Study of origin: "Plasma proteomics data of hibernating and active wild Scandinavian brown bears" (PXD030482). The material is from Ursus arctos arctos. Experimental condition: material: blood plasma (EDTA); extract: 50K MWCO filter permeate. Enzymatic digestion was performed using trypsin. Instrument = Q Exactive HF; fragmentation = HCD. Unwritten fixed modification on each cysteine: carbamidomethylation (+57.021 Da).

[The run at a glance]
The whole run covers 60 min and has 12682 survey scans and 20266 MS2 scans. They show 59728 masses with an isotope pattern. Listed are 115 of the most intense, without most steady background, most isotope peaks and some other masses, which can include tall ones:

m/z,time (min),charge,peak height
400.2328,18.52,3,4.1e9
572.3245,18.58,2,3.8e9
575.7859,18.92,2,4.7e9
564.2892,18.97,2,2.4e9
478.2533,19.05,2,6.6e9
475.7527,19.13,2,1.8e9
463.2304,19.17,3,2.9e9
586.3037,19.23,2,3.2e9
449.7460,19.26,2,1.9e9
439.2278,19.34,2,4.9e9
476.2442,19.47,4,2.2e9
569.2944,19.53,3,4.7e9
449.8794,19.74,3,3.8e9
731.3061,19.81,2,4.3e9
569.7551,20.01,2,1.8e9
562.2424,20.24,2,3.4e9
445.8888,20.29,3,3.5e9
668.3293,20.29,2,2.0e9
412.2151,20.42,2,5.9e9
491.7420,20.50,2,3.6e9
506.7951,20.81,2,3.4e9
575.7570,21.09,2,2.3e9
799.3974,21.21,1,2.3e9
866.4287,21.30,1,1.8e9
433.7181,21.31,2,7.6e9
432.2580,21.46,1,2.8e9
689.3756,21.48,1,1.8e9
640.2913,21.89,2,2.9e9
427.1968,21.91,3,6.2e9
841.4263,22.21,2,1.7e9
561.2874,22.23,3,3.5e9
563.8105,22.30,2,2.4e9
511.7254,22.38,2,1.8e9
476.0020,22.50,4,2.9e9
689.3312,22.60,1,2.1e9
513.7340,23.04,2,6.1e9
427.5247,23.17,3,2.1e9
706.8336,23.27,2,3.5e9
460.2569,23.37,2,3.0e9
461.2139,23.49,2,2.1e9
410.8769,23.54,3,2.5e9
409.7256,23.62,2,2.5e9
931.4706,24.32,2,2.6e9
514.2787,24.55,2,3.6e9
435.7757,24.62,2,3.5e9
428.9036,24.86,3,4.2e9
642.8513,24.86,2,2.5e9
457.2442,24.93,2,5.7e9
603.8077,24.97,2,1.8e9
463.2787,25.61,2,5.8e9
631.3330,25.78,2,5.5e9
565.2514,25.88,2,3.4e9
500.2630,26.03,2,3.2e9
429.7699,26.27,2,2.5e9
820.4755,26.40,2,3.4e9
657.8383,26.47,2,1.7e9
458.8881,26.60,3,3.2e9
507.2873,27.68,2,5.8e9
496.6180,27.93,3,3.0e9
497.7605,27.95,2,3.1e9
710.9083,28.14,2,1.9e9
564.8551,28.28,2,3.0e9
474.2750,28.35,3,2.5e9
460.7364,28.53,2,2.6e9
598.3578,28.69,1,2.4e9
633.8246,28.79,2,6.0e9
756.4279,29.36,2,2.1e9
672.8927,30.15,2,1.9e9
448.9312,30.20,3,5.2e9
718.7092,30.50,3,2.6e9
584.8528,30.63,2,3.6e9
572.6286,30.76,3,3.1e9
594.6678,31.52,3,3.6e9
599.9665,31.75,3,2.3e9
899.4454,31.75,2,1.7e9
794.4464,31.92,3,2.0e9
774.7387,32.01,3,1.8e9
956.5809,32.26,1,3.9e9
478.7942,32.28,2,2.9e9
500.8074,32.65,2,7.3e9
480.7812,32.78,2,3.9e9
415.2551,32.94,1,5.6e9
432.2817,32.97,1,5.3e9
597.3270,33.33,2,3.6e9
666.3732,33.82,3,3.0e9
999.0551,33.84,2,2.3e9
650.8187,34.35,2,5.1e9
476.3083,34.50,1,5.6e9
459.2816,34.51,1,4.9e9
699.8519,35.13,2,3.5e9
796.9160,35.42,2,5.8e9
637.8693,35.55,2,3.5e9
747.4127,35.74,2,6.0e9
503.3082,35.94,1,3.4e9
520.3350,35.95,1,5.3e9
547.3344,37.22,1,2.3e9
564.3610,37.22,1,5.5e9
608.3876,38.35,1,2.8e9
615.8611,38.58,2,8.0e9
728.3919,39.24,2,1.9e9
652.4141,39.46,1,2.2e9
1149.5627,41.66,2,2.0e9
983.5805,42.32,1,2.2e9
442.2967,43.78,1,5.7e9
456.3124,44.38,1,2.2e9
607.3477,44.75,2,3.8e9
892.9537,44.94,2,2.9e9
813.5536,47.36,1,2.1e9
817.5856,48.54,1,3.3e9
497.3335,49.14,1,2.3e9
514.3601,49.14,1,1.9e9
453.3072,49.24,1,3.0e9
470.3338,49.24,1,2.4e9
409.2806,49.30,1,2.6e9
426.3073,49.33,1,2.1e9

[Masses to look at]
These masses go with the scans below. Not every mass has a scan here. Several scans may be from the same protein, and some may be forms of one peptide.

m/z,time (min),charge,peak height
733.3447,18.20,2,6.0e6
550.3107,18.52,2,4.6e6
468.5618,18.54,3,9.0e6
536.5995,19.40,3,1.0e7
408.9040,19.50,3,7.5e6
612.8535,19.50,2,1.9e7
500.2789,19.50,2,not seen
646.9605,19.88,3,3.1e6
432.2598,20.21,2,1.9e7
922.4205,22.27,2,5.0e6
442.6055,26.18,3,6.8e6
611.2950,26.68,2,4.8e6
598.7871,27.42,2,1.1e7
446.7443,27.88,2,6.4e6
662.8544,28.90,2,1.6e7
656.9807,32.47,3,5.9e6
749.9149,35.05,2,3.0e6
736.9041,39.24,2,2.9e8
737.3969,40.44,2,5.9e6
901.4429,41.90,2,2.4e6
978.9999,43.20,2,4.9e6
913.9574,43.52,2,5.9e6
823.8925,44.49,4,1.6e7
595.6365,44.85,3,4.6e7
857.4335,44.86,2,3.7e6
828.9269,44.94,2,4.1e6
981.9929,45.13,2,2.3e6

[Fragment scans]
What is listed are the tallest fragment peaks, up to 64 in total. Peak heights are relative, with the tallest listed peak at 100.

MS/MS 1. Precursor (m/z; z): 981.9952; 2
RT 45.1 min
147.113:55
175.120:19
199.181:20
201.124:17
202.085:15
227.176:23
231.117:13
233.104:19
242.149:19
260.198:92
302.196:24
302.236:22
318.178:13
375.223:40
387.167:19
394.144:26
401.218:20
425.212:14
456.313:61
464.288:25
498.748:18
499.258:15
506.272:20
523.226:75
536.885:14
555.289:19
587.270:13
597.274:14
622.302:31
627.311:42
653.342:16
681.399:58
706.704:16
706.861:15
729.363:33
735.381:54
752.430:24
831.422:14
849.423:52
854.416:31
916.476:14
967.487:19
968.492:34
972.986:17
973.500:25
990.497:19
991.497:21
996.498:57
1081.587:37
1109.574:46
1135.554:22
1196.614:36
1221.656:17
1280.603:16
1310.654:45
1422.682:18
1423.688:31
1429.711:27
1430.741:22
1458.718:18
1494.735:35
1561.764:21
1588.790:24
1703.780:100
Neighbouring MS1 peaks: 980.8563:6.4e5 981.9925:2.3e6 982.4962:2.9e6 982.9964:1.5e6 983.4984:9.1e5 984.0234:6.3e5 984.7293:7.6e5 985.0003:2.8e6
Explained peaks: 147.113 is y1+, 260.198 is y2+, 375.223 is y3+, 506.272 is y4+, 653.342 is y5+, 854.416 is y7+, 967.487 is y8+, 523.226 is b5+, 622.302 is b6+, 735.381 is b7+, 849.423 is b8+, 425.212 is b8++, 996.498 is b9+, 498.748 is b9++, 1109.574 is b10+, 555.289 is b10++, 1196.614 is b11+, 1310.654 is b12+, 729.363 is b13++, 1703.780 is b15+, 831.422 is b8-H2O+, 968.492 is a9+, 1081.587 is a10+, 972.986 is precursor-H2O++, 201.124 is internal LS, 202.085 is internal SN, 394.144 is internal FMD
Candidate: RAGTDVINFLSNFMDLK and a sodium ion in place of a proton (+21.982 Da), position not fixed by the fragments 90%

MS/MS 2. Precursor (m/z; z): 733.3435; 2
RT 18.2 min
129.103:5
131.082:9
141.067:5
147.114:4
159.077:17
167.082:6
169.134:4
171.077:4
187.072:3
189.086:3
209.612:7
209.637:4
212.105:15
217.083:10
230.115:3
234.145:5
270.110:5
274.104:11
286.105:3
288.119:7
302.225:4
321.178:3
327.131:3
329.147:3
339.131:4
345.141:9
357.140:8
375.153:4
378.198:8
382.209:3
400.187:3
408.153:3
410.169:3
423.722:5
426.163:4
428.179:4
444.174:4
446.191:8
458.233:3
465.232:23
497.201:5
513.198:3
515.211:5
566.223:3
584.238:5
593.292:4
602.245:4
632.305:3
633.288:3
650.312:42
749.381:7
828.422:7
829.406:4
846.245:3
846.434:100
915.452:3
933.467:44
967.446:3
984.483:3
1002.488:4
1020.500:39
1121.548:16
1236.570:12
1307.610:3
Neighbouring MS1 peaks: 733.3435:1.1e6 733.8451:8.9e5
Explained peaks: 147.114 is y1+, 234.145 is y2+, 321.178 is y3+, 378.198 is y4+, 465.232 is y5+, 593.292 is y6+, 650.312 is y7+, 749.381 is y8+, 846.434 is y9+, 423.722 is y9++, 933.467 is y10+, 1020.500 is y11+, 1121.548 is y12+, 1236.570 is y13+, 1307.610 is y14+, 159.077 is b2+, 230.115 is b3+, 345.141 is b4+, 446.191 is b5+, 129.103 is y1-H2O+, 632.305 is y7-H2O+, 633.288 is y7-NH3+, 828.422 is y9-H2O+, 829.406 is y9-NH3+, 915.452 is y10-H2O+, 458.233 is y10-H2O++, 1002.488 is y11-H2O+, 141.067 is b2-H2O+, 212.105 is b3-H2O+, 327.131 is b4-H2O+, 428.179 is b5-H2O+, 515.211 is b6-H2O+, 602.245 is b7-H2O+, 131.082 is a2+, 171.077 is internal TS-H2O, 187.072 is internal AD, 189.086 is internal TS, 217.083 is internal DT, 270.110 is internal ADT-H2O, 274.104 is internal SAD, 288.119 is internal ADT, 375.153 is internal SADT, 382.209 is internal PVGQ
Candidate: ASADTSSPVGQSGSSK 99%

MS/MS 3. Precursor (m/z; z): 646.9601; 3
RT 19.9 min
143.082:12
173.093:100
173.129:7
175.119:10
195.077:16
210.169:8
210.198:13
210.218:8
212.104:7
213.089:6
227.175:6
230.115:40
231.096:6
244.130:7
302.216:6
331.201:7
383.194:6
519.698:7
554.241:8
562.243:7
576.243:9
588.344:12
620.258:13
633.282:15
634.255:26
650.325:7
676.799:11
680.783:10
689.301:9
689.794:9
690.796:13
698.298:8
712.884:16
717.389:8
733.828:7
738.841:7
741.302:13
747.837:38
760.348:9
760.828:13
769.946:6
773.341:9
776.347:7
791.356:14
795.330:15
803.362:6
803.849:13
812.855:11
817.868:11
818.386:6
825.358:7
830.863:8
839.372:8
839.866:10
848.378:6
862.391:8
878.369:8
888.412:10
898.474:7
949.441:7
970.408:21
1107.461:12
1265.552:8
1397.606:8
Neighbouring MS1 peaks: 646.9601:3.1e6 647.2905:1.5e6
Explained peaks: 173.093 is y2+, 244.130 is y3+, 230.115 is b2+, 970.408 is b8+, 1107.461 is b9+, 554.241 is b9++, 634.255 is b10++, 690.796 is b11++, 812.855 is b13++, 848.378 is b14++, 212.104 is b2-H2O+, 213.089 is b2-NH3+, 741.302 is b6-NH3+, 760.828 is b12-NH3++, 803.849 is b13-H2O++, 839.372 is b14-H2O++, 839.866 is b14-NH3++, 143.082 is internal AA
Candidate: TQPDRCPDHCLR(+0.98)SAAGP 90%

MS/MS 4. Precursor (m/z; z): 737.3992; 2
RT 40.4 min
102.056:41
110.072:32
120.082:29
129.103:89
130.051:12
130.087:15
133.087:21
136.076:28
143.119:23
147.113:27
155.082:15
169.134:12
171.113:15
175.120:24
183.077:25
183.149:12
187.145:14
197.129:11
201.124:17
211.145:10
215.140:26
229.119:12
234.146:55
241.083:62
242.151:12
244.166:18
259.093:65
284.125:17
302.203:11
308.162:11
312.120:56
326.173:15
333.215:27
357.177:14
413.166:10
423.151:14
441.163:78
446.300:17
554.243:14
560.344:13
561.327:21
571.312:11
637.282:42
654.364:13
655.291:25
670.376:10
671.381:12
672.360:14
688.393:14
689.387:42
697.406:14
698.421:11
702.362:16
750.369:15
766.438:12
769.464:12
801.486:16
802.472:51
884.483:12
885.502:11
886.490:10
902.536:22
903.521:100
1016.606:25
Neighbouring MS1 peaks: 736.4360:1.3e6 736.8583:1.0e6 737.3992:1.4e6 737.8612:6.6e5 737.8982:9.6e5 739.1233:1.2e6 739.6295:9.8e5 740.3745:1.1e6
Explained peaks: 147.113 is y1+, 234.146 is y2+, 333.215 is y3+, 446.300 is y4+, 561.327 is y5+, 689.387 is y6+, 802.472 is y7+, 903.521 is y8+, 1016.606 is y9+, 129.103 is y1-H2O+, 130.087 is y1-NH3+, 671.381 is y6-H2O+, 672.360 is y6-NH3+, 885.502 is y8-H2O+, 886.490 is y8-NH3+, 183.077 is b2-NH3+, 312.120 is b3-NH3+, 441.163 is b4-NH3+, 554.243 is b5-NH3+, 655.291 is b6-NH3+, 187.145 is internal LT-CO, 197.129 is internal LT-H2O, 201.124 is internal N(+0.98)L-CO, 215.140 is internal LT, 229.119 is internal N(+0.98)L, 241.083 is internal EE-H2O, 242.151 is internal LQ, 259.093 is internal EE, 357.177 is internal LQN(+0.98), 102.056 is imm E
Candidate: QAEELTLQN(+0.98)LVSK 95%

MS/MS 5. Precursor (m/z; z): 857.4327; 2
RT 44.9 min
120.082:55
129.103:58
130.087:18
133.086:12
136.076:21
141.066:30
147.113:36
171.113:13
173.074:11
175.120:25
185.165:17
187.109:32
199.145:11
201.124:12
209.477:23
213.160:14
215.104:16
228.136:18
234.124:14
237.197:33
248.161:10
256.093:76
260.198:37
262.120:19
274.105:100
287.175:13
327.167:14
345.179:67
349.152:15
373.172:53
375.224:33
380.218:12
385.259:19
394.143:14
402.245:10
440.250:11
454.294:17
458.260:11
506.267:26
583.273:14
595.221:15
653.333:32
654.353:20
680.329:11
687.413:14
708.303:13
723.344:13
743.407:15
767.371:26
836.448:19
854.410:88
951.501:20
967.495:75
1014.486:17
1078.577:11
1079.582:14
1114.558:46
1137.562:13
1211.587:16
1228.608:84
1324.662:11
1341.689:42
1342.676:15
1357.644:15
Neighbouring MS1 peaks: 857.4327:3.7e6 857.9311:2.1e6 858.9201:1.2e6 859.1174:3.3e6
Compared with scan 1, the neutral mass is about 249.12 Da lighter. The peaks in common include that scan's y1+, y2+, y3+, y4+, y5+, y7+ and y8+. Shifted by that mass: that scan's b5+ to 274.105 (b3+ here), b6+ to 373.172 (b4+ here).
Explained peaks: 147.113 is y1+, 260.198 is y2+, 375.224 is y3+, 506.267 is y4+, 653.333 is y5+, 767.371 is y6+, 854.410 is y7+, 967.495 is y8+, 1114.558 is y9+, 1228.608 is y10+, 1341.689 is y11+, 274.105 is b3+, 373.172 is b4+, 129.103 is y1-H2O+, 130.087 is y1-NH3+, 1211.587 is y10-NH3+, 1324.662 is y11-NH3+, 141.066 is b2-H2O+, 256.093 is b3-H2O+, 583.273 is b6-NH3+, 345.179 is a4+, 185.165 is internal VI-CO, 187.109 is internal DV-CO, 201.124 is internal LS, 213.160 is internal VI, 215.104 is internal DV, 228.136 is internal IN, 234.124 is internal NF-CO, 262.120 is internal NF, 349.152 is internal SNF, 394.143 is internal FMD, 120.082 is imm F
Candidate: GTDVINFLSNFMDLK 99%

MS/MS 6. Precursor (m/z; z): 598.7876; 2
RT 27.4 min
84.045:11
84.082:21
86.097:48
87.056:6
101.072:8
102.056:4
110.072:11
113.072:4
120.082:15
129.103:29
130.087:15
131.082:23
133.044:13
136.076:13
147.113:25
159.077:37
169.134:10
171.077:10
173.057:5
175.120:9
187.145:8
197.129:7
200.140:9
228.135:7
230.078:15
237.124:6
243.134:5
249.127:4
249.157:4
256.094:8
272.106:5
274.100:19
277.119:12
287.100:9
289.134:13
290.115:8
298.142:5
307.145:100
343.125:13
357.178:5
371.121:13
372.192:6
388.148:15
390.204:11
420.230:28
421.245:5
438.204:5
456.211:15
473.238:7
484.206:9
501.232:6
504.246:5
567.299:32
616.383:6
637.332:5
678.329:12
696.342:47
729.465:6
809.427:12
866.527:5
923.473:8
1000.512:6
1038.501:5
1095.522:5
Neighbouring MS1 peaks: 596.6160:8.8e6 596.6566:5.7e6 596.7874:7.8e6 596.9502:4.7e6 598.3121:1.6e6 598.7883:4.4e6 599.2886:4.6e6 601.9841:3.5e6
Explained peaks: 147.113 is y1+, 307.145 is y2+, 420.230 is y3+, 567.299 is y4+, 696.342 is y5+, 809.427 is y6+, 923.473 is y7+, 1038.501 is y8+, 1095.522 is y9+, 159.077 is b2+, 388.148 is b4+, 501.232 is b5+, 129.103 is y1-H2O+, 130.087 is y1-NH3+, 289.134 is y2-H2O+, 290.115 is y2-NH3+, 678.329 is y5-H2O+, 256.094 is b3-H2O+, 371.121 is b4-NH3+, 484.206 is b5-NH3+, 131.082 is a2+, 473.238 is a5+, 173.057 is internal GD, 200.140 is internal NI-CO, 228.135 is internal NI, 230.078 is internal DN, 243.134 is internal IE, 249.127 is internal EF-CO, 277.119 is internal EF, 287.100 is internal GDN, 357.178 is internal NIE, 372.192 is internal IEF-H2O, 390.204 is internal IEF, 504.246 is internal NIEF, 84.045 is imm E-H2O, 84.082 is imm K-NH3, 86.097 is imm L/I, 87.056 is imm N, 102.056 is imm E, 120.082 is imm F, 133.044 is imm C(cam)
Candidate: TGDNIEFICK 99%

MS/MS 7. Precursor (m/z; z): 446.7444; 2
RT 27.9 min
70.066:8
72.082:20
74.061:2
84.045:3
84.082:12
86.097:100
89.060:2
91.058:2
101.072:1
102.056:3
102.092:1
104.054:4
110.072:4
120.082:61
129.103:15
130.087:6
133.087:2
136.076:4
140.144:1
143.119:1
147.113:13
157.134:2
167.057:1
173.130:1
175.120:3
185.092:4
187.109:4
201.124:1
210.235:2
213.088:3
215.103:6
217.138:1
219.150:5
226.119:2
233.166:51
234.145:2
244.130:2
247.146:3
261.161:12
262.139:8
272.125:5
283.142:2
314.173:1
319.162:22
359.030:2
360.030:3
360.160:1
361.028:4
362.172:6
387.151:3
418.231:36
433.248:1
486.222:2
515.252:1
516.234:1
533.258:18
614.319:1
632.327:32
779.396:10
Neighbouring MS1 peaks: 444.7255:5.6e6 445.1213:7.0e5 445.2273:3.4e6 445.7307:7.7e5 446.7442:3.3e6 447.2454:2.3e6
Explained peaks: 147.113 is y1+, 262.139 is y2+, 319.162 is y3+, 418.231 is y4+, 533.258 is y5+, 632.327 is y6+, 779.396 is y7+, 261.161 is b2+, 129.103 is y1-H2O+, 130.087 is y1-NH3+, 244.130 is y2-H2O+, 515.252 is y5-H2O+, 516.234 is y5-NH3+, 614.319 is y6-H2O+, 233.166 is a2+, 187.109 is internal VD-CO, 215.103 is internal VD, 219.150 is internal FV-CO, 247.146 is internal FV, 272.125 is internal DVG, 314.173 is internal VDV, 362.172 is internal FVD, 387.151 is internal DVGD, 72.082 is imm V, 84.082 is imm K-NH3, 86.097 is imm L/I, 120.082 is imm F
Candidate: LFVDVGDK 99%

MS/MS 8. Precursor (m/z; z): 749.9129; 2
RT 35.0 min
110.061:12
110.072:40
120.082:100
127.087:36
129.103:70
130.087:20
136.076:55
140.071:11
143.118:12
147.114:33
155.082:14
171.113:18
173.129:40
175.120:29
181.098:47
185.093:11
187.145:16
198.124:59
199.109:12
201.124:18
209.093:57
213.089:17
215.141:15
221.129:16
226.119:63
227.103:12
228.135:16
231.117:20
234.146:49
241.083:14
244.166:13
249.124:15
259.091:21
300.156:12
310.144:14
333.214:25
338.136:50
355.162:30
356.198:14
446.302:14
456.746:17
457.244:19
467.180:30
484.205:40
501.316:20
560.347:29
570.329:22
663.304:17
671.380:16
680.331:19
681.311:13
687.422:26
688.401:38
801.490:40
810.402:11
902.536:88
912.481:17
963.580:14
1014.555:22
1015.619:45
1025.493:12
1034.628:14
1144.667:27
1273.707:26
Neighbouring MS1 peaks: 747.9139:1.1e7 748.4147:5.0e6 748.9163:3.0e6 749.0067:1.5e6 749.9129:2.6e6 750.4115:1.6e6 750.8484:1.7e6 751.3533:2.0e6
Relative to scan 4, this peptide measures about 25.03 Da heavier. The peaks in common include that scan's y1+, y2+, y3+ and y4+.
Explained peaks: 147.114 is y1+, 234.146 is y2+, 333.214 is y3+, 446.302 is y4+, 560.347 is y5+, 688.401 is y6+, 801.490 is y7+, 902.536 is y8+, 1015.619 is y9+, 1144.667 is y10+, 1273.707 is y11+, 155.082 is b1+, 226.119 is b2+, 355.162 is b3+, 484.205 is b4+, 129.103 is y1-H2O+, 130.087 is y1-NH3+, 671.380 is y6-NH3+, 209.093 is b2-NH3+, 338.136 is b3-NH3+, 467.180 is b4-NH3+, 680.331 is b6-H2O+, 681.311 is b6-NH3+, 127.087 is a1+, 198.124 is a2+, 187.145 is internal LT-CO, 215.141 is internal LT, 228.135 is internal NL, 241.083 is internal EE-H2O, 259.091 is internal EE, 457.244 is internal TLQN
Candidate: (+26.02)-QAEELTLQNLVSK 80%; or anything else 20%

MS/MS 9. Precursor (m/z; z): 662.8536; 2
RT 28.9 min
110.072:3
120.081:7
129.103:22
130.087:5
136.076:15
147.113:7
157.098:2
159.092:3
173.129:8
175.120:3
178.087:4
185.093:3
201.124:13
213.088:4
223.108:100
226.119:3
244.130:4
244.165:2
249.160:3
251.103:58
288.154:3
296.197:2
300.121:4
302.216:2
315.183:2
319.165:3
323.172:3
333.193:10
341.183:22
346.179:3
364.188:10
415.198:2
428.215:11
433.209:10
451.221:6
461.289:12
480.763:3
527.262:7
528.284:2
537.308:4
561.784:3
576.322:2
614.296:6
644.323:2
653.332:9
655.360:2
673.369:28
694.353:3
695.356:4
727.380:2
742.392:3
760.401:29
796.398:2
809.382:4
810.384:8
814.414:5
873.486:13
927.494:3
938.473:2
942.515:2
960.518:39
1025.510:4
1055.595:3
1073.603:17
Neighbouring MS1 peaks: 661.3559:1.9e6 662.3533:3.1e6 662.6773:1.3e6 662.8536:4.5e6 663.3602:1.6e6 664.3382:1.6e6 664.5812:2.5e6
Explained peaks: no ion series assigned
Candidate: unknown

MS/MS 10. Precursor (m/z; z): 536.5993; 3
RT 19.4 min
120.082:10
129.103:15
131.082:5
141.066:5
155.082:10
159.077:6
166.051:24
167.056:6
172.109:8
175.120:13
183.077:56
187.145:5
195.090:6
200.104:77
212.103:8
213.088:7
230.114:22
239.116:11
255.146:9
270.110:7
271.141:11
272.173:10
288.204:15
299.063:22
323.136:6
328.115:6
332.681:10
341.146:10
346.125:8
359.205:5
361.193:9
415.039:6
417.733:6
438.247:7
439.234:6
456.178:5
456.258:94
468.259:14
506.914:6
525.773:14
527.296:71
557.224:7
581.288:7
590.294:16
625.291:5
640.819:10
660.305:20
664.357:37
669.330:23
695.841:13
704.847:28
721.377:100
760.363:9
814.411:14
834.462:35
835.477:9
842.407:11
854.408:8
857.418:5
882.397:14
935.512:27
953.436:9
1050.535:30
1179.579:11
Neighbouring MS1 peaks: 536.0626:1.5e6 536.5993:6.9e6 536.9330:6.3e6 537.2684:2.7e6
Explained peaks: 175.120 is y1+, 272.173 is y2+, 359.205 is y3+, 456.258 is y4+, 527.296 is y5+, 664.357 is y6+, 332.681 is y6++, 721.377 is y7+, 361.193 is y7++, 834.462 is y8+, 417.733 is y8++, 935.512 is y9+, 468.259 is y9++, 1050.535 is y10+, 525.773 is y10++, 1179.579 is y11+, 590.294 is y11++, 640.819 is y12++, 669.330 is y13++, 704.847 is y14++, 200.104 is b2+, 271.141 is b3+, 625.291 is b13++, 255.146 is y2-NH3+, 438.247 is y4-H2O+, 439.234 is y4-NH3+, 581.288 is y11-H2O++, 695.841 is y14-H2O++, 760.363 is y15-NH3++, 183.077 is b2-NH3+, 660.305 is b14-NH3++, 172.109 is a2+, 131.082 is internal GT-CO, 141.066 is internal GT-H2O, 159.077 is internal GT, 195.090 is internal GH, 212.103 is internal AGT-H2O, 230.114 is internal AGT, 328.115 is internal TED-H2O, 346.125 is internal TED
Candidate: AQAGTEDTLGHAPSPR 99%

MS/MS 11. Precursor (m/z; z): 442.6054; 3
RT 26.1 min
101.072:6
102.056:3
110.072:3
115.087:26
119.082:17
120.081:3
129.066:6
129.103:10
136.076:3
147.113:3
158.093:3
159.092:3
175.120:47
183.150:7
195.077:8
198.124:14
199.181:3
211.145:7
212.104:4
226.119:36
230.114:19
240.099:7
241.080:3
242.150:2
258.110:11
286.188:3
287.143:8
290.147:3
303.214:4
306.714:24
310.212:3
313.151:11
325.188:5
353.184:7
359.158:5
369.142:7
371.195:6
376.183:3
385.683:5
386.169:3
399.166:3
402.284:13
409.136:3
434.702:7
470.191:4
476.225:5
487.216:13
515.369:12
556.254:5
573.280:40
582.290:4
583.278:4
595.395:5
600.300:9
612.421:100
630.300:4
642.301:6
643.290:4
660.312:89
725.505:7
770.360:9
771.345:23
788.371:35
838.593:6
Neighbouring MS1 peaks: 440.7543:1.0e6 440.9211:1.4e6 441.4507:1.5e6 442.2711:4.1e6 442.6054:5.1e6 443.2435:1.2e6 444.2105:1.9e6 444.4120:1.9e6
Explained peaks: 175.120 is y1+, 303.214 is y2+, 402.284 is y3+, 515.369 is y4+, 612.421 is y5+, 306.714 is y5++, 725.505 is y6+, 838.593 is y7+, 230.114 is b2+, 359.158 is b3+, 487.216 is b4+, 600.300 is b5+, 158.093 is y1-NH3+, 286.188 is y2-NH3+, 595.395 is y5-NH3+, 212.104 is b2-H2O+, 470.191 is b4-NH3+, 582.290 is b5-H2O+, 583.278 is b5-NH3+, 310.212 is internal PLV, 353.184 is internal EQL-H2O, 371.195 is internal EQL, 386.169 is internal QEQ, 101.072 is imm Q, 102.056 is imm E
Candidate: TQEQLIPLVKR with an M+1 precursor 99%

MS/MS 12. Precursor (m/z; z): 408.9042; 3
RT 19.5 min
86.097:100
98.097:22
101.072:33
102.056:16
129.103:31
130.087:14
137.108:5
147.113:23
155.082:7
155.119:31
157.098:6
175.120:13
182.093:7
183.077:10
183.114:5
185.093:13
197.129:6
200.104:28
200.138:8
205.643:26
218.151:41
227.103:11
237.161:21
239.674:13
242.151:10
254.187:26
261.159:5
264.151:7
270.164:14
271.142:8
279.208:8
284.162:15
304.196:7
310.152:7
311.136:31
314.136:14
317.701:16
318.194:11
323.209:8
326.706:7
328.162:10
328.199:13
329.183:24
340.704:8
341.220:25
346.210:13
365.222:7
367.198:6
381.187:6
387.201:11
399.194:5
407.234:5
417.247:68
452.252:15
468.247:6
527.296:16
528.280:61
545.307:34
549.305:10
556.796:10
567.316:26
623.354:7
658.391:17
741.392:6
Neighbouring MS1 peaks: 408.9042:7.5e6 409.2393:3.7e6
Explained peaks: 147.113 is y1+, 218.151 is y2+, 346.210 is y3+, 417.247 is y4+, 545.307 is y5+, 658.391 is y6+, 254.187 is b2+, 341.220 is b3+, 567.316 is b5+, 284.162 is b5++, 340.704 is b6++, 129.103 is y1-H2O+, 130.087 is y1-NH3+, 200.138 is y2-H2O+, 328.199 is y3-H2O+, 329.183 is y3-NH3+, 528.280 is y5-NH3+, 237.161 is b2-NH3+, 323.209 is b3-H2O+, 549.305 is b5-H2O+, 98.097 is a1+, 157.098 is internal SP-CO, 185.093 is internal SP, 200.104 is internal QA, 227.103 is internal PE, 242.151 is internal LQ, 271.142 is internal AQA, 314.136 is internal SPE, 328.162 is internal QAQ, 468.247 is internal PELQ, 86.097 is imm L/I, 101.072 is imm Q, 102.056 is imm E
Candidate: (+26.02)-VKSPELQAQAK 85%; or anything else 15%

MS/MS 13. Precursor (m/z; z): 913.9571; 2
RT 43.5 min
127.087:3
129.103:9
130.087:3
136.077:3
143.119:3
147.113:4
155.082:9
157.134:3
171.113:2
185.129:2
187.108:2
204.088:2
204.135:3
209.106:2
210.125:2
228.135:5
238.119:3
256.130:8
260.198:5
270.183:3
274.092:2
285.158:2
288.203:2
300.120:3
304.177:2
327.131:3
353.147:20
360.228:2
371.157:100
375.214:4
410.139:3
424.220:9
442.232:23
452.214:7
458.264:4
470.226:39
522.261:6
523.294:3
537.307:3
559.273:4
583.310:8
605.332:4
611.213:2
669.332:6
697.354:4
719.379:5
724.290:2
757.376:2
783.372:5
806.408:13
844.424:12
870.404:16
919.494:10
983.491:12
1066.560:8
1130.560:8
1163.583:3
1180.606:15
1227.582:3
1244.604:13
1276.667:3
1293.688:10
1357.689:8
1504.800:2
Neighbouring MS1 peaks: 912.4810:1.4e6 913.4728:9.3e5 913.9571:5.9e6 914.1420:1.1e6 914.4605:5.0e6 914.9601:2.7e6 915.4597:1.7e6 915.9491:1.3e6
Explained peaks: 147.113 is y1+, 260.198 is y2+, 522.261 is y4+, 669.332 is y5+, 783.372 is y6+, 870.404 is y7+, 983.491 is y8+, 1130.560 is y9+, 1244.604 is y10+, 1357.689 is y11+, 155.082 is b2+, 256.130 is b3+, 371.157 is b4+, 470.226 is b5+, 583.310 is b6+, 697.354 is b7+, 844.424 is b8+, 129.103 is y1-H2O+, 130.087 is y1-NH3+, 458.264 is y4-CH4SO+, 605.332 is y5-CH4SO+, 719.379 is y6-CH4SO+, 806.408 is y7-CH4SO+, 919.494 is y8-CH4SO+, 1066.560 is y9-CH4SO+, 1180.606 is y10-CH4SO+, 1227.582 is y10-NH3+, 1293.688 is y11-CH4SO+, 238.119 is b3-H2O+, 353.147 is b4-H2O+, 452.214 is b5-H2O+, 127.087 is a2+, 228.135 is a3+, 442.232 is a5+, 410.139 is internal FM(+15.99)D
Candidate: (+26.02)-AGTDVINFLSNFM(+15.99)DLK 90%

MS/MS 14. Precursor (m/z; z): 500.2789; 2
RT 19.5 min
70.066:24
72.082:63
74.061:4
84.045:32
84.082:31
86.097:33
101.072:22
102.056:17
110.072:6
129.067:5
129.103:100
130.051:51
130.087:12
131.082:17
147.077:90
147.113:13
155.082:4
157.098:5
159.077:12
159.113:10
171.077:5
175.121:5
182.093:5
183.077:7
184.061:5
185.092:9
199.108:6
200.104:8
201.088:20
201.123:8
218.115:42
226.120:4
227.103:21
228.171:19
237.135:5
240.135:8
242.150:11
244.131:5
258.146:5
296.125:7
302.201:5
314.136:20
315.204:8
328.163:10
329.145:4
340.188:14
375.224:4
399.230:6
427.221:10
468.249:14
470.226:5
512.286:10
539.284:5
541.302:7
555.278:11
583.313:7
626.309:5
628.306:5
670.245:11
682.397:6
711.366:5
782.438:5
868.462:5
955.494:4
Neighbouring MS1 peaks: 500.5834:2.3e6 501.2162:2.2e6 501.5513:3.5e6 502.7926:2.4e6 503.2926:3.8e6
Explained peaks: 147.077 is y1+, 218.115 is y2+, 228.171 is b2+, 315.204 is b3+, 541.302 is b5+, 782.438 is b7+, 129.067 is y1-H2O+, 130.051 is y1-NH3+, 200.104 is y2-H2O+, 201.088 is y2-NH3+, 328.163 is y3-H2O+, 329.145 is y3-NH3+, 296.125 is internal SPE-H2O, 314.136 is internal SPE, 340.188 is internal PEL, 427.221 is internal SPEL, 468.249 is internal PELQ, 539.284 is internal PELQA, 70.066 is imm P, 72.082 is imm V, 84.045 is imm E-H2O, 84.082 is imm K-NH3, 86.097 is imm L/I, 101.072 is imm Q, 102.056 is imm E
Candidate: VKSPELQAQ 98%

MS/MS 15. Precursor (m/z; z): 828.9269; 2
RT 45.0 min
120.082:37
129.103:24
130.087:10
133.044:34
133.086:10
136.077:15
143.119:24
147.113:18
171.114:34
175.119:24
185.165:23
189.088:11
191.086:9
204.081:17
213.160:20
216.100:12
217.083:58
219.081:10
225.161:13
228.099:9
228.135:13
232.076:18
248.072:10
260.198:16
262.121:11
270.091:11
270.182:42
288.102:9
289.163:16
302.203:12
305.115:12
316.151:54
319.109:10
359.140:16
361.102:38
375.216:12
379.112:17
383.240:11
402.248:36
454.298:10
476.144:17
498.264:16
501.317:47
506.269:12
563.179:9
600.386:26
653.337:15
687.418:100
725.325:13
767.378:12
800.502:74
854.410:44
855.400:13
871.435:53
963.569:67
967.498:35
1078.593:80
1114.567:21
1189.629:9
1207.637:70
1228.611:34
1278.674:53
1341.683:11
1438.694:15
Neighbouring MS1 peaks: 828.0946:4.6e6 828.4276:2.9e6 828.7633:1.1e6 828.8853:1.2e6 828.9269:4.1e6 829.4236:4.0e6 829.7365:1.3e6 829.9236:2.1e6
Relative to scan 5, the neutral mass is about 57.01 Da lighter. Recurring here: scan 5's y4+, y5+, y6+, y7+, y8+, y9+, y10+ and y11+. Moved by the same mass: scan 5's b4+ to 316.151 (b3+ here).
Explained peaks: 147.113 is y1+, 260.198 is y2+, 506.269 is y4+, 653.337 is y5+, 767.378 is y6+, 854.410 is y7+, 967.498 is y8+, 1114.567 is y9+, 1228.611 is y10+, 1341.683 is y11+, 217.083 is b2+, 316.151 is b3+, 129.103 is y1-H2O+, 130.087 is y1-NH3+, 189.088 is a2+, 120.082 is imm F
Candidate: TDVINFLSNFMDLK 90%

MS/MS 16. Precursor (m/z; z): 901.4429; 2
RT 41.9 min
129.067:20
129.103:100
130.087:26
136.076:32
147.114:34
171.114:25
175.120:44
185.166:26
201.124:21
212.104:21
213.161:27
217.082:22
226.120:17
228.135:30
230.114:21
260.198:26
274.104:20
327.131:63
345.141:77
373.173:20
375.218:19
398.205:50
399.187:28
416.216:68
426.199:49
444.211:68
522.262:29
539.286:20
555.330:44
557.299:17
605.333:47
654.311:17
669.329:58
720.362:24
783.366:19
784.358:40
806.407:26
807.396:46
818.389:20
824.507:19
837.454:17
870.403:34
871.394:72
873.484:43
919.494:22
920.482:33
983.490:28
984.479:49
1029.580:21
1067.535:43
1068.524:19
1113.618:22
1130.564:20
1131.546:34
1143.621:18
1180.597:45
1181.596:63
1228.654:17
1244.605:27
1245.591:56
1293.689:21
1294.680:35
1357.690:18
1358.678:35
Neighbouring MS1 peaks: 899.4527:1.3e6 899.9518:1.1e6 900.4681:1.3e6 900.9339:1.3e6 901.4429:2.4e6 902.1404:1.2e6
Relative to scan 13, the neutral mass is about 25.03 Da lighter. Recurring here: that scan's y1+, y2+, y4+ and y5+.
Explained peaks: 147.114 is y1+, 260.198 is y2+, 522.262 is y4+, 669.329 is y5+, 784.358 is y6+, 871.394 is y7+, 984.479 is y8+, 1131.546 is y9+, 1245.591 is y10+, 1358.678 is y11+, 129.067 is b2+, 230.114 is b3+, 345.141 is b4+, 444.211 is b5+, 557.299 is b6+, 129.103 is y1-H2O+, 130.087 is y1-NH3+, 605.333 is y5-CH4SO+, 807.396 is y7-CH4SO+, 920.482 is y8-CH4SO+, 1181.596 is y10-CH4SO+, 1294.680 is y11-CH4SO+, 720.362 is y12-H2O++, 212.104 is b3-H2O+, 327.131 is b4-H2O+, 426.199 is b5-H2O+, 539.286 is b6-H2O+, 654.311 is b7-NH3+, 416.216 is a5+, 185.166 is internal VI-CO, 201.124 is internal LS, 213.161 is internal VI, 217.082 is internal TD, 228.135 is internal IN, 274.104 is internal GTD, 373.173 is internal GTDV
Candidate: AGTDVINFLSN(+0.98)FM(+15.99)DLK 98%

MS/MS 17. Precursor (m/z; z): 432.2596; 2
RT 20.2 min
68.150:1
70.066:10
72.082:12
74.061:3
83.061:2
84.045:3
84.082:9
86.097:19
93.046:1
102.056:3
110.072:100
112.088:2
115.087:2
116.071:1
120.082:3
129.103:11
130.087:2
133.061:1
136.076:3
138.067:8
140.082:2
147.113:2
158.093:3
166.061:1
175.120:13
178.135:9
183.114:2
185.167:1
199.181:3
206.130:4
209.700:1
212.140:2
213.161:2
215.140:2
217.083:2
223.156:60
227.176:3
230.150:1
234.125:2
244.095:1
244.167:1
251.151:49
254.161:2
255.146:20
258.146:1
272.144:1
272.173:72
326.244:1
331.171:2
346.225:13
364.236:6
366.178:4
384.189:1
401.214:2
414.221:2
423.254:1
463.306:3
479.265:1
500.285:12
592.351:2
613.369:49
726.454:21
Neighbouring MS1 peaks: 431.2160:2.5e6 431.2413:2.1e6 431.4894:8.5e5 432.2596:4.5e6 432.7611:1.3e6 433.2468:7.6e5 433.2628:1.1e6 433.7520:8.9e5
Explained peaks: 175.120 is y1+, 272.173 is y2+, 401.214 is y3+, 500.285 is y4+, 613.369 is y5+, 726.454 is y6+, 251.151 is b2+, 364.236 is b3+, 463.306 is b4+, 592.351 is b5+, 158.093 is y1-NH3+, 254.161 is y2-H2O+, 255.146 is y2-NH3+, 384.189 is y3-NH3+, 346.225 is b3-H2O+, 223.156 is a2+, 423.254 is precursor-H2O++, 185.167 is internal IV-CO, 199.181 is internal LI-CO, 213.161 is internal IV, 227.176 is internal LI, 326.244 is internal LIV, 70.066 is imm P, 72.082 is imm V, 84.045 is imm E-H2O, 86.097 is imm L/I, 102.056 is imm E, 110.072 is imm H, 112.088 is imm R-NH3
Candidate: HLIVEPR 99%

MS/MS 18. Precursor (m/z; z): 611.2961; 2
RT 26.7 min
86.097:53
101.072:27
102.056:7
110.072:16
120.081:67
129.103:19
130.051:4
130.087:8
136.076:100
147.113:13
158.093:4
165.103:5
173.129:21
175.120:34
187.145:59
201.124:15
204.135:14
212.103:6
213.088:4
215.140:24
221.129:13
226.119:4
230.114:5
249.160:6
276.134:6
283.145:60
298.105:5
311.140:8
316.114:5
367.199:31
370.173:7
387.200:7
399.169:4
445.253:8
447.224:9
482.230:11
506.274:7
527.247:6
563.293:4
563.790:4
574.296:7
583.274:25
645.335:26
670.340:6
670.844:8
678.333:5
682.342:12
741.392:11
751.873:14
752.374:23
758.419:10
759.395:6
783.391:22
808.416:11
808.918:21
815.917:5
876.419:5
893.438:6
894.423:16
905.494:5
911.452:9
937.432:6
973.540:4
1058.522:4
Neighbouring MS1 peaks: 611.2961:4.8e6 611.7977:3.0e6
Explained peaks: 147.113 is y1+, 204.135 is y2+, 367.199 is y3+, 482.230 is y4+, 583.274 is y5+, 682.342 is y6+, 783.391 is y7+, 911.452 is y8+, 1058.522 is y9+, 311.140 is b2+, 129.103 is y1-H2O+, 130.087 is y1-NH3+, 893.438 is y8-H2O+, 894.423 is y8-NH3+, 447.224 is y8-H2O++, 283.145 is a2+, 173.129 is internal TV-CO, 201.124 is internal TV, 212.103 is internal QT-H2O, 230.114 is internal QT, 276.134 is internal FQ, 101.072 is imm Q, 120.081 is imm F, 136.076 is imm Y
Candidate: YFQTVTDYGK 99%

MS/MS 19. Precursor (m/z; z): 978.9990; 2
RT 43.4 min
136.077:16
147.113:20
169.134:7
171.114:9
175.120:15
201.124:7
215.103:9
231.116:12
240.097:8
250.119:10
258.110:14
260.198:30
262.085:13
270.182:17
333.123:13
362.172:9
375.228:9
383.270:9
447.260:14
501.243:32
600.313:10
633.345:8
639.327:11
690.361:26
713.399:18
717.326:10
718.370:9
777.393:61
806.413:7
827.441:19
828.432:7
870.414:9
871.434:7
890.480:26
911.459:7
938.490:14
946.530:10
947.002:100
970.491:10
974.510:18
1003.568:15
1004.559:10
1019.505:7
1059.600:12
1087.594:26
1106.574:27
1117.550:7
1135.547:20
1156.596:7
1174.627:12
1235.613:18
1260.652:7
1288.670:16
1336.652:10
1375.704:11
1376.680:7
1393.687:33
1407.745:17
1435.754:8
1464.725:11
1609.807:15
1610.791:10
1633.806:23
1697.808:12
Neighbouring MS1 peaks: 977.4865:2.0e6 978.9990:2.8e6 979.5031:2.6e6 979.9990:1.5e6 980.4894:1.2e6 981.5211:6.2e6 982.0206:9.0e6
Against scan 1, this peptide measures about 5.99 Da lighter. Recurring here: scan 1's y1+, y2+ and y3+. Moved by the same mass: that scan's b15+ to 1697.808.
Explained peaks: 147.113 is y1+, 260.198 is y2+, 375.228 is y3+, 870.414 is y7+, 501.243 is b5+, 600.313 is b6+, 713.399 is b7+, 827.441 is b8+, 974.510 is b9+, 1087.594 is b10+, 1174.627 is b11+, 1288.670 is b12+, 718.370 is b13++, 1697.808 is b15+, 806.413 is y7-CH4SO+, 777.393 is y13-H2O++, 1633.806 is b15-CH4SO+, 1059.600 is a10+, 947.002 is precursor-CH4SO++, 970.491 is precursor-NH3++
Candidate: RAGTDVINFLSNFM(+15.99)DLK 99%

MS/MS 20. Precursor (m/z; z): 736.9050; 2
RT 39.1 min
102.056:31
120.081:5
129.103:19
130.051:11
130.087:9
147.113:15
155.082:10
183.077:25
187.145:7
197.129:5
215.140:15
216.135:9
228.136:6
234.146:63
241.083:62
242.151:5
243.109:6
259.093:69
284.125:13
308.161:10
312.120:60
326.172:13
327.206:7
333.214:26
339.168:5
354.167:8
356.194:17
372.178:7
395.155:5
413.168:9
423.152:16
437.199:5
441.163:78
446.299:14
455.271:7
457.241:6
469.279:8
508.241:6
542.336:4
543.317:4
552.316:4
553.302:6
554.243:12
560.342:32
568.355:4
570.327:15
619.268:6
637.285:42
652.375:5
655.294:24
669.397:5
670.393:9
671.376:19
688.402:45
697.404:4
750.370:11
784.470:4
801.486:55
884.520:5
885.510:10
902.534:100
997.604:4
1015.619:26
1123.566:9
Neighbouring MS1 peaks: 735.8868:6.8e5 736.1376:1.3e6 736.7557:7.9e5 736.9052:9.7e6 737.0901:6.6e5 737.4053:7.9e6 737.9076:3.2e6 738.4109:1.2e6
Compared with scan 4, the neutral mass is about 0.99 Da lighter. The peaks in common include scan 4's y1+, y2+, y3+ and y4+. Shifted by that mass: scan 4's y5+ to 560.342, y6+ to 688.402, y7+ to 801.486, y8+ to 902.534, y9+ to 1015.619.
Explained peaks: 147.113 is y1+, 234.146 is y2+, 333.214 is y3+, 446.299 is y4+, 560.342 is y5+, 688.402 is y6+, 801.486 is y7+, 902.534 is y8+, 1015.619 is y9+, 129.103 is y1-H2O+, 130.087 is y1-NH3+, 216.135 is y2-H2O+, 542.336 is y5-H2O+, 543.317 is y5-NH3+, 670.393 is y6-H2O+, 671.376 is y6-NH3+, 884.520 is y8-H2O+, 885.510 is y8-NH3+, 997.604 is y9-H2O+, 183.077 is b2-NH3+, 312.120 is b3-NH3+, 441.163 is b4-NH3+, 554.243 is b5-NH3+, 655.294 is b6-NH3+, 1123.566 is b10-NH3+, 187.145 is internal LT-CO, 197.129 is internal LT-H2O, 215.140 is internal LT, 228.136 is internal NL, 241.083 is internal EE-H2O, 242.151 is internal LQ, 243.109 is internal QN, 259.093 is internal EE, 327.206 is internal NLV, 354.167 is internal EEL-H2O, 356.194 is internal LQN, 372.178 is internal EEL, 457.241 is internal TLQN, 469.279 is internal LQNL, 102.056 is imm E
Candidate: QAEELTLQNLVSK 99%

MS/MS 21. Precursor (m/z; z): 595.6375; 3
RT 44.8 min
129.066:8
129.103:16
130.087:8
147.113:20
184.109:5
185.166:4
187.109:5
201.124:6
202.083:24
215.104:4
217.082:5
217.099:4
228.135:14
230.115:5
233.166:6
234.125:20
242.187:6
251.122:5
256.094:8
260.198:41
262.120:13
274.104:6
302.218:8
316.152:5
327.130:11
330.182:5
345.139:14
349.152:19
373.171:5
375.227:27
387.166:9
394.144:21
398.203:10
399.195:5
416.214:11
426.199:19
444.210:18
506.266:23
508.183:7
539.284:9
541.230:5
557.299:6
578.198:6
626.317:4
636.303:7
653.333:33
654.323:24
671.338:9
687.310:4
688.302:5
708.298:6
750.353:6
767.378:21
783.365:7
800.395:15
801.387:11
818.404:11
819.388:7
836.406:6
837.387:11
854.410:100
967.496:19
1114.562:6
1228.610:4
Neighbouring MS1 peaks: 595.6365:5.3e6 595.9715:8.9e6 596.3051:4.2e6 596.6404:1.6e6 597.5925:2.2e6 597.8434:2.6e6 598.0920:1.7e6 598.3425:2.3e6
Relative to scan 5, the neutral mass is about 71.04 Da heavier. The two peak together, so the shorter may have broken off the longer in the ion source. Shared peaks include that scan's y3+, y4+, y5+, y6+, y7+, y8+, y9+ and y10+. Shifted by that mass: scan 5's b3+ to 345.139 (b4+ here), b4+ to 444.210 (b5+ here).
Explained peaks: 147.113 is y1+, 260.198 is y2+, 375.227 is y3+, 506.266 is y4+, 653.333 is y5+, 767.378 is y6+, 854.410 is y7+, 967.496 is y8+, 1114.562 is y9+, 1228.610 is y10+, 129.066 is b2+, 230.115 is b3+, 345.139 is b4+, 444.210 is b5+, 557.299 is b6+, 671.338 is b7+, 818.404 is b8+, 129.103 is y1-H2O+, 130.087 is y1-NH3+, 242.187 is y2-H2O+, 636.303 is y5-NH3+, 750.353 is y6-NH3+, 836.406 is y7-H2O+, 837.387 is y7-NH3+, 327.130 is b4-H2O+, 426.199 is b5-H2O+, 539.284 is b6-H2O+, 800.395 is b8-H2O+, 801.387 is b8-NH3+, 416.214 is a5+, 187.109 is internal DV-CO, 201.124 is internal LS, 202.083 is internal SN, 215.104 is internal DV, 217.082 is internal TD, 228.135 is internal IN, 234.125 is internal NF-CO, 256.094 is internal GTD-H2O, 262.120 is internal NF, 274.104 is internal GTD, 316.152 is internal TDV, 349.152 is internal SNF, 373.171 is internal GTDV, 394.144 is internal FMD
Candidate: AGTDVINFLSNFMDLK 99%

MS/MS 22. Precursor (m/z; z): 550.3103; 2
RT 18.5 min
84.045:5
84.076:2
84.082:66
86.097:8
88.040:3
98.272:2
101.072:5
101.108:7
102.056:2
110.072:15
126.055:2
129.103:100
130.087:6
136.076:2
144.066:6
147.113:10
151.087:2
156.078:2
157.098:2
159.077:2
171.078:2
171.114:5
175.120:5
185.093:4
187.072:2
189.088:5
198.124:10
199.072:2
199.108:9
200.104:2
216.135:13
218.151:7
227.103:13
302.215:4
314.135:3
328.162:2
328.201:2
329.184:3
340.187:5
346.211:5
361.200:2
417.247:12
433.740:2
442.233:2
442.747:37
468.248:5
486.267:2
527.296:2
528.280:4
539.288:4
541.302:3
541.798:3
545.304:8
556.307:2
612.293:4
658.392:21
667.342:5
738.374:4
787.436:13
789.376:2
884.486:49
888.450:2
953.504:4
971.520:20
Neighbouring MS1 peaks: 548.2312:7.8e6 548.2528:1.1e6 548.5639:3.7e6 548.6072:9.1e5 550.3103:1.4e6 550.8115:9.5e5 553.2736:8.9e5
Against scan 12, the neutral mass is about 125.08 Da lighter. Recurring here: that scan's y1+, y2+, y3+, y4+, y5+ and y6+. Shifted by that mass: scan 12's b3+ to 216.135 (b2+ here), b5+ to 442.233 (b4+ here).
Explained peaks: 147.113 is y1+, 218.151 is y2+, 346.211 is y3+, 417.247 is y4+, 545.304 is y5+, 658.392 is y6+, 787.436 is y7+, 884.486 is y8+, 442.747 is y8++, 971.520 is y9+, 486.267 is y9++, 216.135 is b2+, 442.233 is b4+, 953.504 is b9+, 129.103 is y1-H2O+, 130.087 is y1-NH3+, 328.201 is y3-H2O+, 329.184 is y3-NH3+, 528.280 is y5-NH3+, 433.740 is y8-H2O++, 198.124 is b2-H2O+, 199.108 is b2-NH3+, 468.248 is b9-H2O++, 101.108 is a1+, 541.302 is precursor-H2O++, 541.798 is precursor-NH3++, 157.098 is internal SP-CO, 185.093 is internal SP, 200.104 is internal QA, 227.103 is internal PE, 314.135 is internal SPE, 328.162 is internal QAQ, 340.187 is internal PEL, 539.288 is internal PELQA, 667.342 is internal PELQAQ, 84.045 is imm E-H2O, 84.082 is imm K-NH3, 86.097 is imm L/I, 101.072 is imm Q, 102.056 is imm E
Candidate: KSPELQAQAK 99%

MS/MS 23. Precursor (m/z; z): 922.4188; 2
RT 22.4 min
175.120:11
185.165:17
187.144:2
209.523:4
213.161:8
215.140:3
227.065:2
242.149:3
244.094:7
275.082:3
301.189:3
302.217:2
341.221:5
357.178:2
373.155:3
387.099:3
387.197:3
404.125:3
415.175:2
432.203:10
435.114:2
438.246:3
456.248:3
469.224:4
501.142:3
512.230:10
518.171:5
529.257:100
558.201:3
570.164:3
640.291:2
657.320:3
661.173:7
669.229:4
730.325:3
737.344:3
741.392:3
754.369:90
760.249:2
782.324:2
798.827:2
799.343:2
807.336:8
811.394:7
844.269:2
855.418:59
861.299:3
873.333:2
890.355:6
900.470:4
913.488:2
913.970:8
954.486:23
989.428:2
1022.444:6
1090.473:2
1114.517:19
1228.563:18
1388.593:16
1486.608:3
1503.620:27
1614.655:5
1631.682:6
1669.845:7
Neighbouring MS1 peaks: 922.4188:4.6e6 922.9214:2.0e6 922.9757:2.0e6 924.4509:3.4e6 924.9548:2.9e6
Explained peaks: 175.120 is y1+, 432.203 is y3+, 529.257 is y4+, 657.320 is y5+, 754.369 is y6+, 855.418 is y7+, 954.486 is y8+, 1114.517 is y9+, 1228.563 is y10+, 1388.593 is y11+, 1503.620 is y12+, 1631.682 is y13+, 213.161 is b2+, 341.221 is b3+, 456.248 is b4+, 730.325 is b6+, 890.355 is b7+, 989.428 is b8+, 1090.473 is b9+, 415.175 is y3-NH3+, 512.230 is y4-NH3+, 640.291 is y5-NH3+, 737.344 is y6-NH3+, 1486.608 is y12-NH3+, 1614.655 is y13-NH3+, 807.336 is y13-H2O++, 873.333 is b7-NH3+, 185.165 is a2+, 244.094 is internal QD, 275.082 is internal CN, 357.178 is internal IQD, 404.125 is internal QDC, 435.114 is internal CNC, 518.171 is internal QDCN
Candidate: VIQDCNCVTPQPPCR 99%

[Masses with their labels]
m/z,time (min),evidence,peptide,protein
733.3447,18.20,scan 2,ASADTSSPVGQSGSSK,PIGR
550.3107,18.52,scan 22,KSPELQAQAK,APOA2
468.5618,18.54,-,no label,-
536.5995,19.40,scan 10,AQAGTEDTLGHAPSPR,PRAP1
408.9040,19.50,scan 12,(+26.02)-VKSPELQAQAK,APOA2
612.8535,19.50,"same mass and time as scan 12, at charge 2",(+26.02)-VKSPELQAQAK,APOA2
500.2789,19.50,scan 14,VKSPELQAQ,APOA2
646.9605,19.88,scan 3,TQPDRCPDHCLR(+0.98)SAAGP,APOA2
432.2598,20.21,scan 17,HLIVEPR,LOW QUALITY PROTEIN: complement factor H-like (A0A384CM87)
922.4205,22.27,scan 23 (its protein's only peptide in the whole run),VIQDCNCVTPQPPCR,Ig-like domain-containing protein (A0A452VK96) (rests on one peptide)
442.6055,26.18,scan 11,TQEQLIPLVKR with an M+1 precursor,APOA2
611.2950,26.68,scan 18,YFQTVTDYGK,APOA2
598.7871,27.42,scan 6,TGDNIEFICK,LOW QUALITY PROTEIN: complement factor H-like (A0A384CM87)
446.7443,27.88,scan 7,LFVDVGDK,PIGR
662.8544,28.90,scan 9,no label,-
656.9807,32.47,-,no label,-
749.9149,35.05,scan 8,(+26.02)-QAEELTLQNLVSK (uncertain),"APOA2, if the peptide is right"
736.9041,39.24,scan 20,QAEELTLQNLVSK,APOA2
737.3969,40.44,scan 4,QAEELTLQN(+0.98)LVSK,APOA2
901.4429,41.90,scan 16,AGTDVINFLSN(+0.98)FM(+15.99)DLK,APOA2
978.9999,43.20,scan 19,RAGTDVINFLSNFM(+15.99)DLK,APOA2
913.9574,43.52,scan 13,(+26.02)-AGTDVINFLSNFM(+15.99)DLK,APOA2
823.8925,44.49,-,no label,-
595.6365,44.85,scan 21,AGTDVINFLSNFMDLK,APOA2
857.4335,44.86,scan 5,GTDVINFLSNFMDLK,APOA2
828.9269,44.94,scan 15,TDVINFLSNFMDLK,APOA2
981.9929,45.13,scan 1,RAGTDVINFLSNFMDLK with a sodium ion in place of a proton (+21.982 Da); the site is not settled,APOA2

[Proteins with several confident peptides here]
- Scans 1, 3, 4, 5, 11, 12, 13, 14, 15, 16, 18, 19, 20, 21 and 22: 11 peptides of Apolipoprotein A-II (APOA2, A0A384CVS6, Ursus maritimus). These scans cover residues 24-46, 52-62 and 68-111 of its 111 residues. Scan 8 may belong here too.
- Scans 2 and 7: 2 peptides of Polymeric immunoglobulin receptor (PIGR, A0A452VNG5, Ursus maritimus). These scans cover residues 599-606 and 620-635 of its 761 residues.
- Scans 6 and 17: 2 peptides of LOW QUALITY PROTEIN: complement factor H-like (LOC103669361, A0A384CM87, Ursus maritimus). These scans cover residues 97-103 and 716-725 of its 756 residues.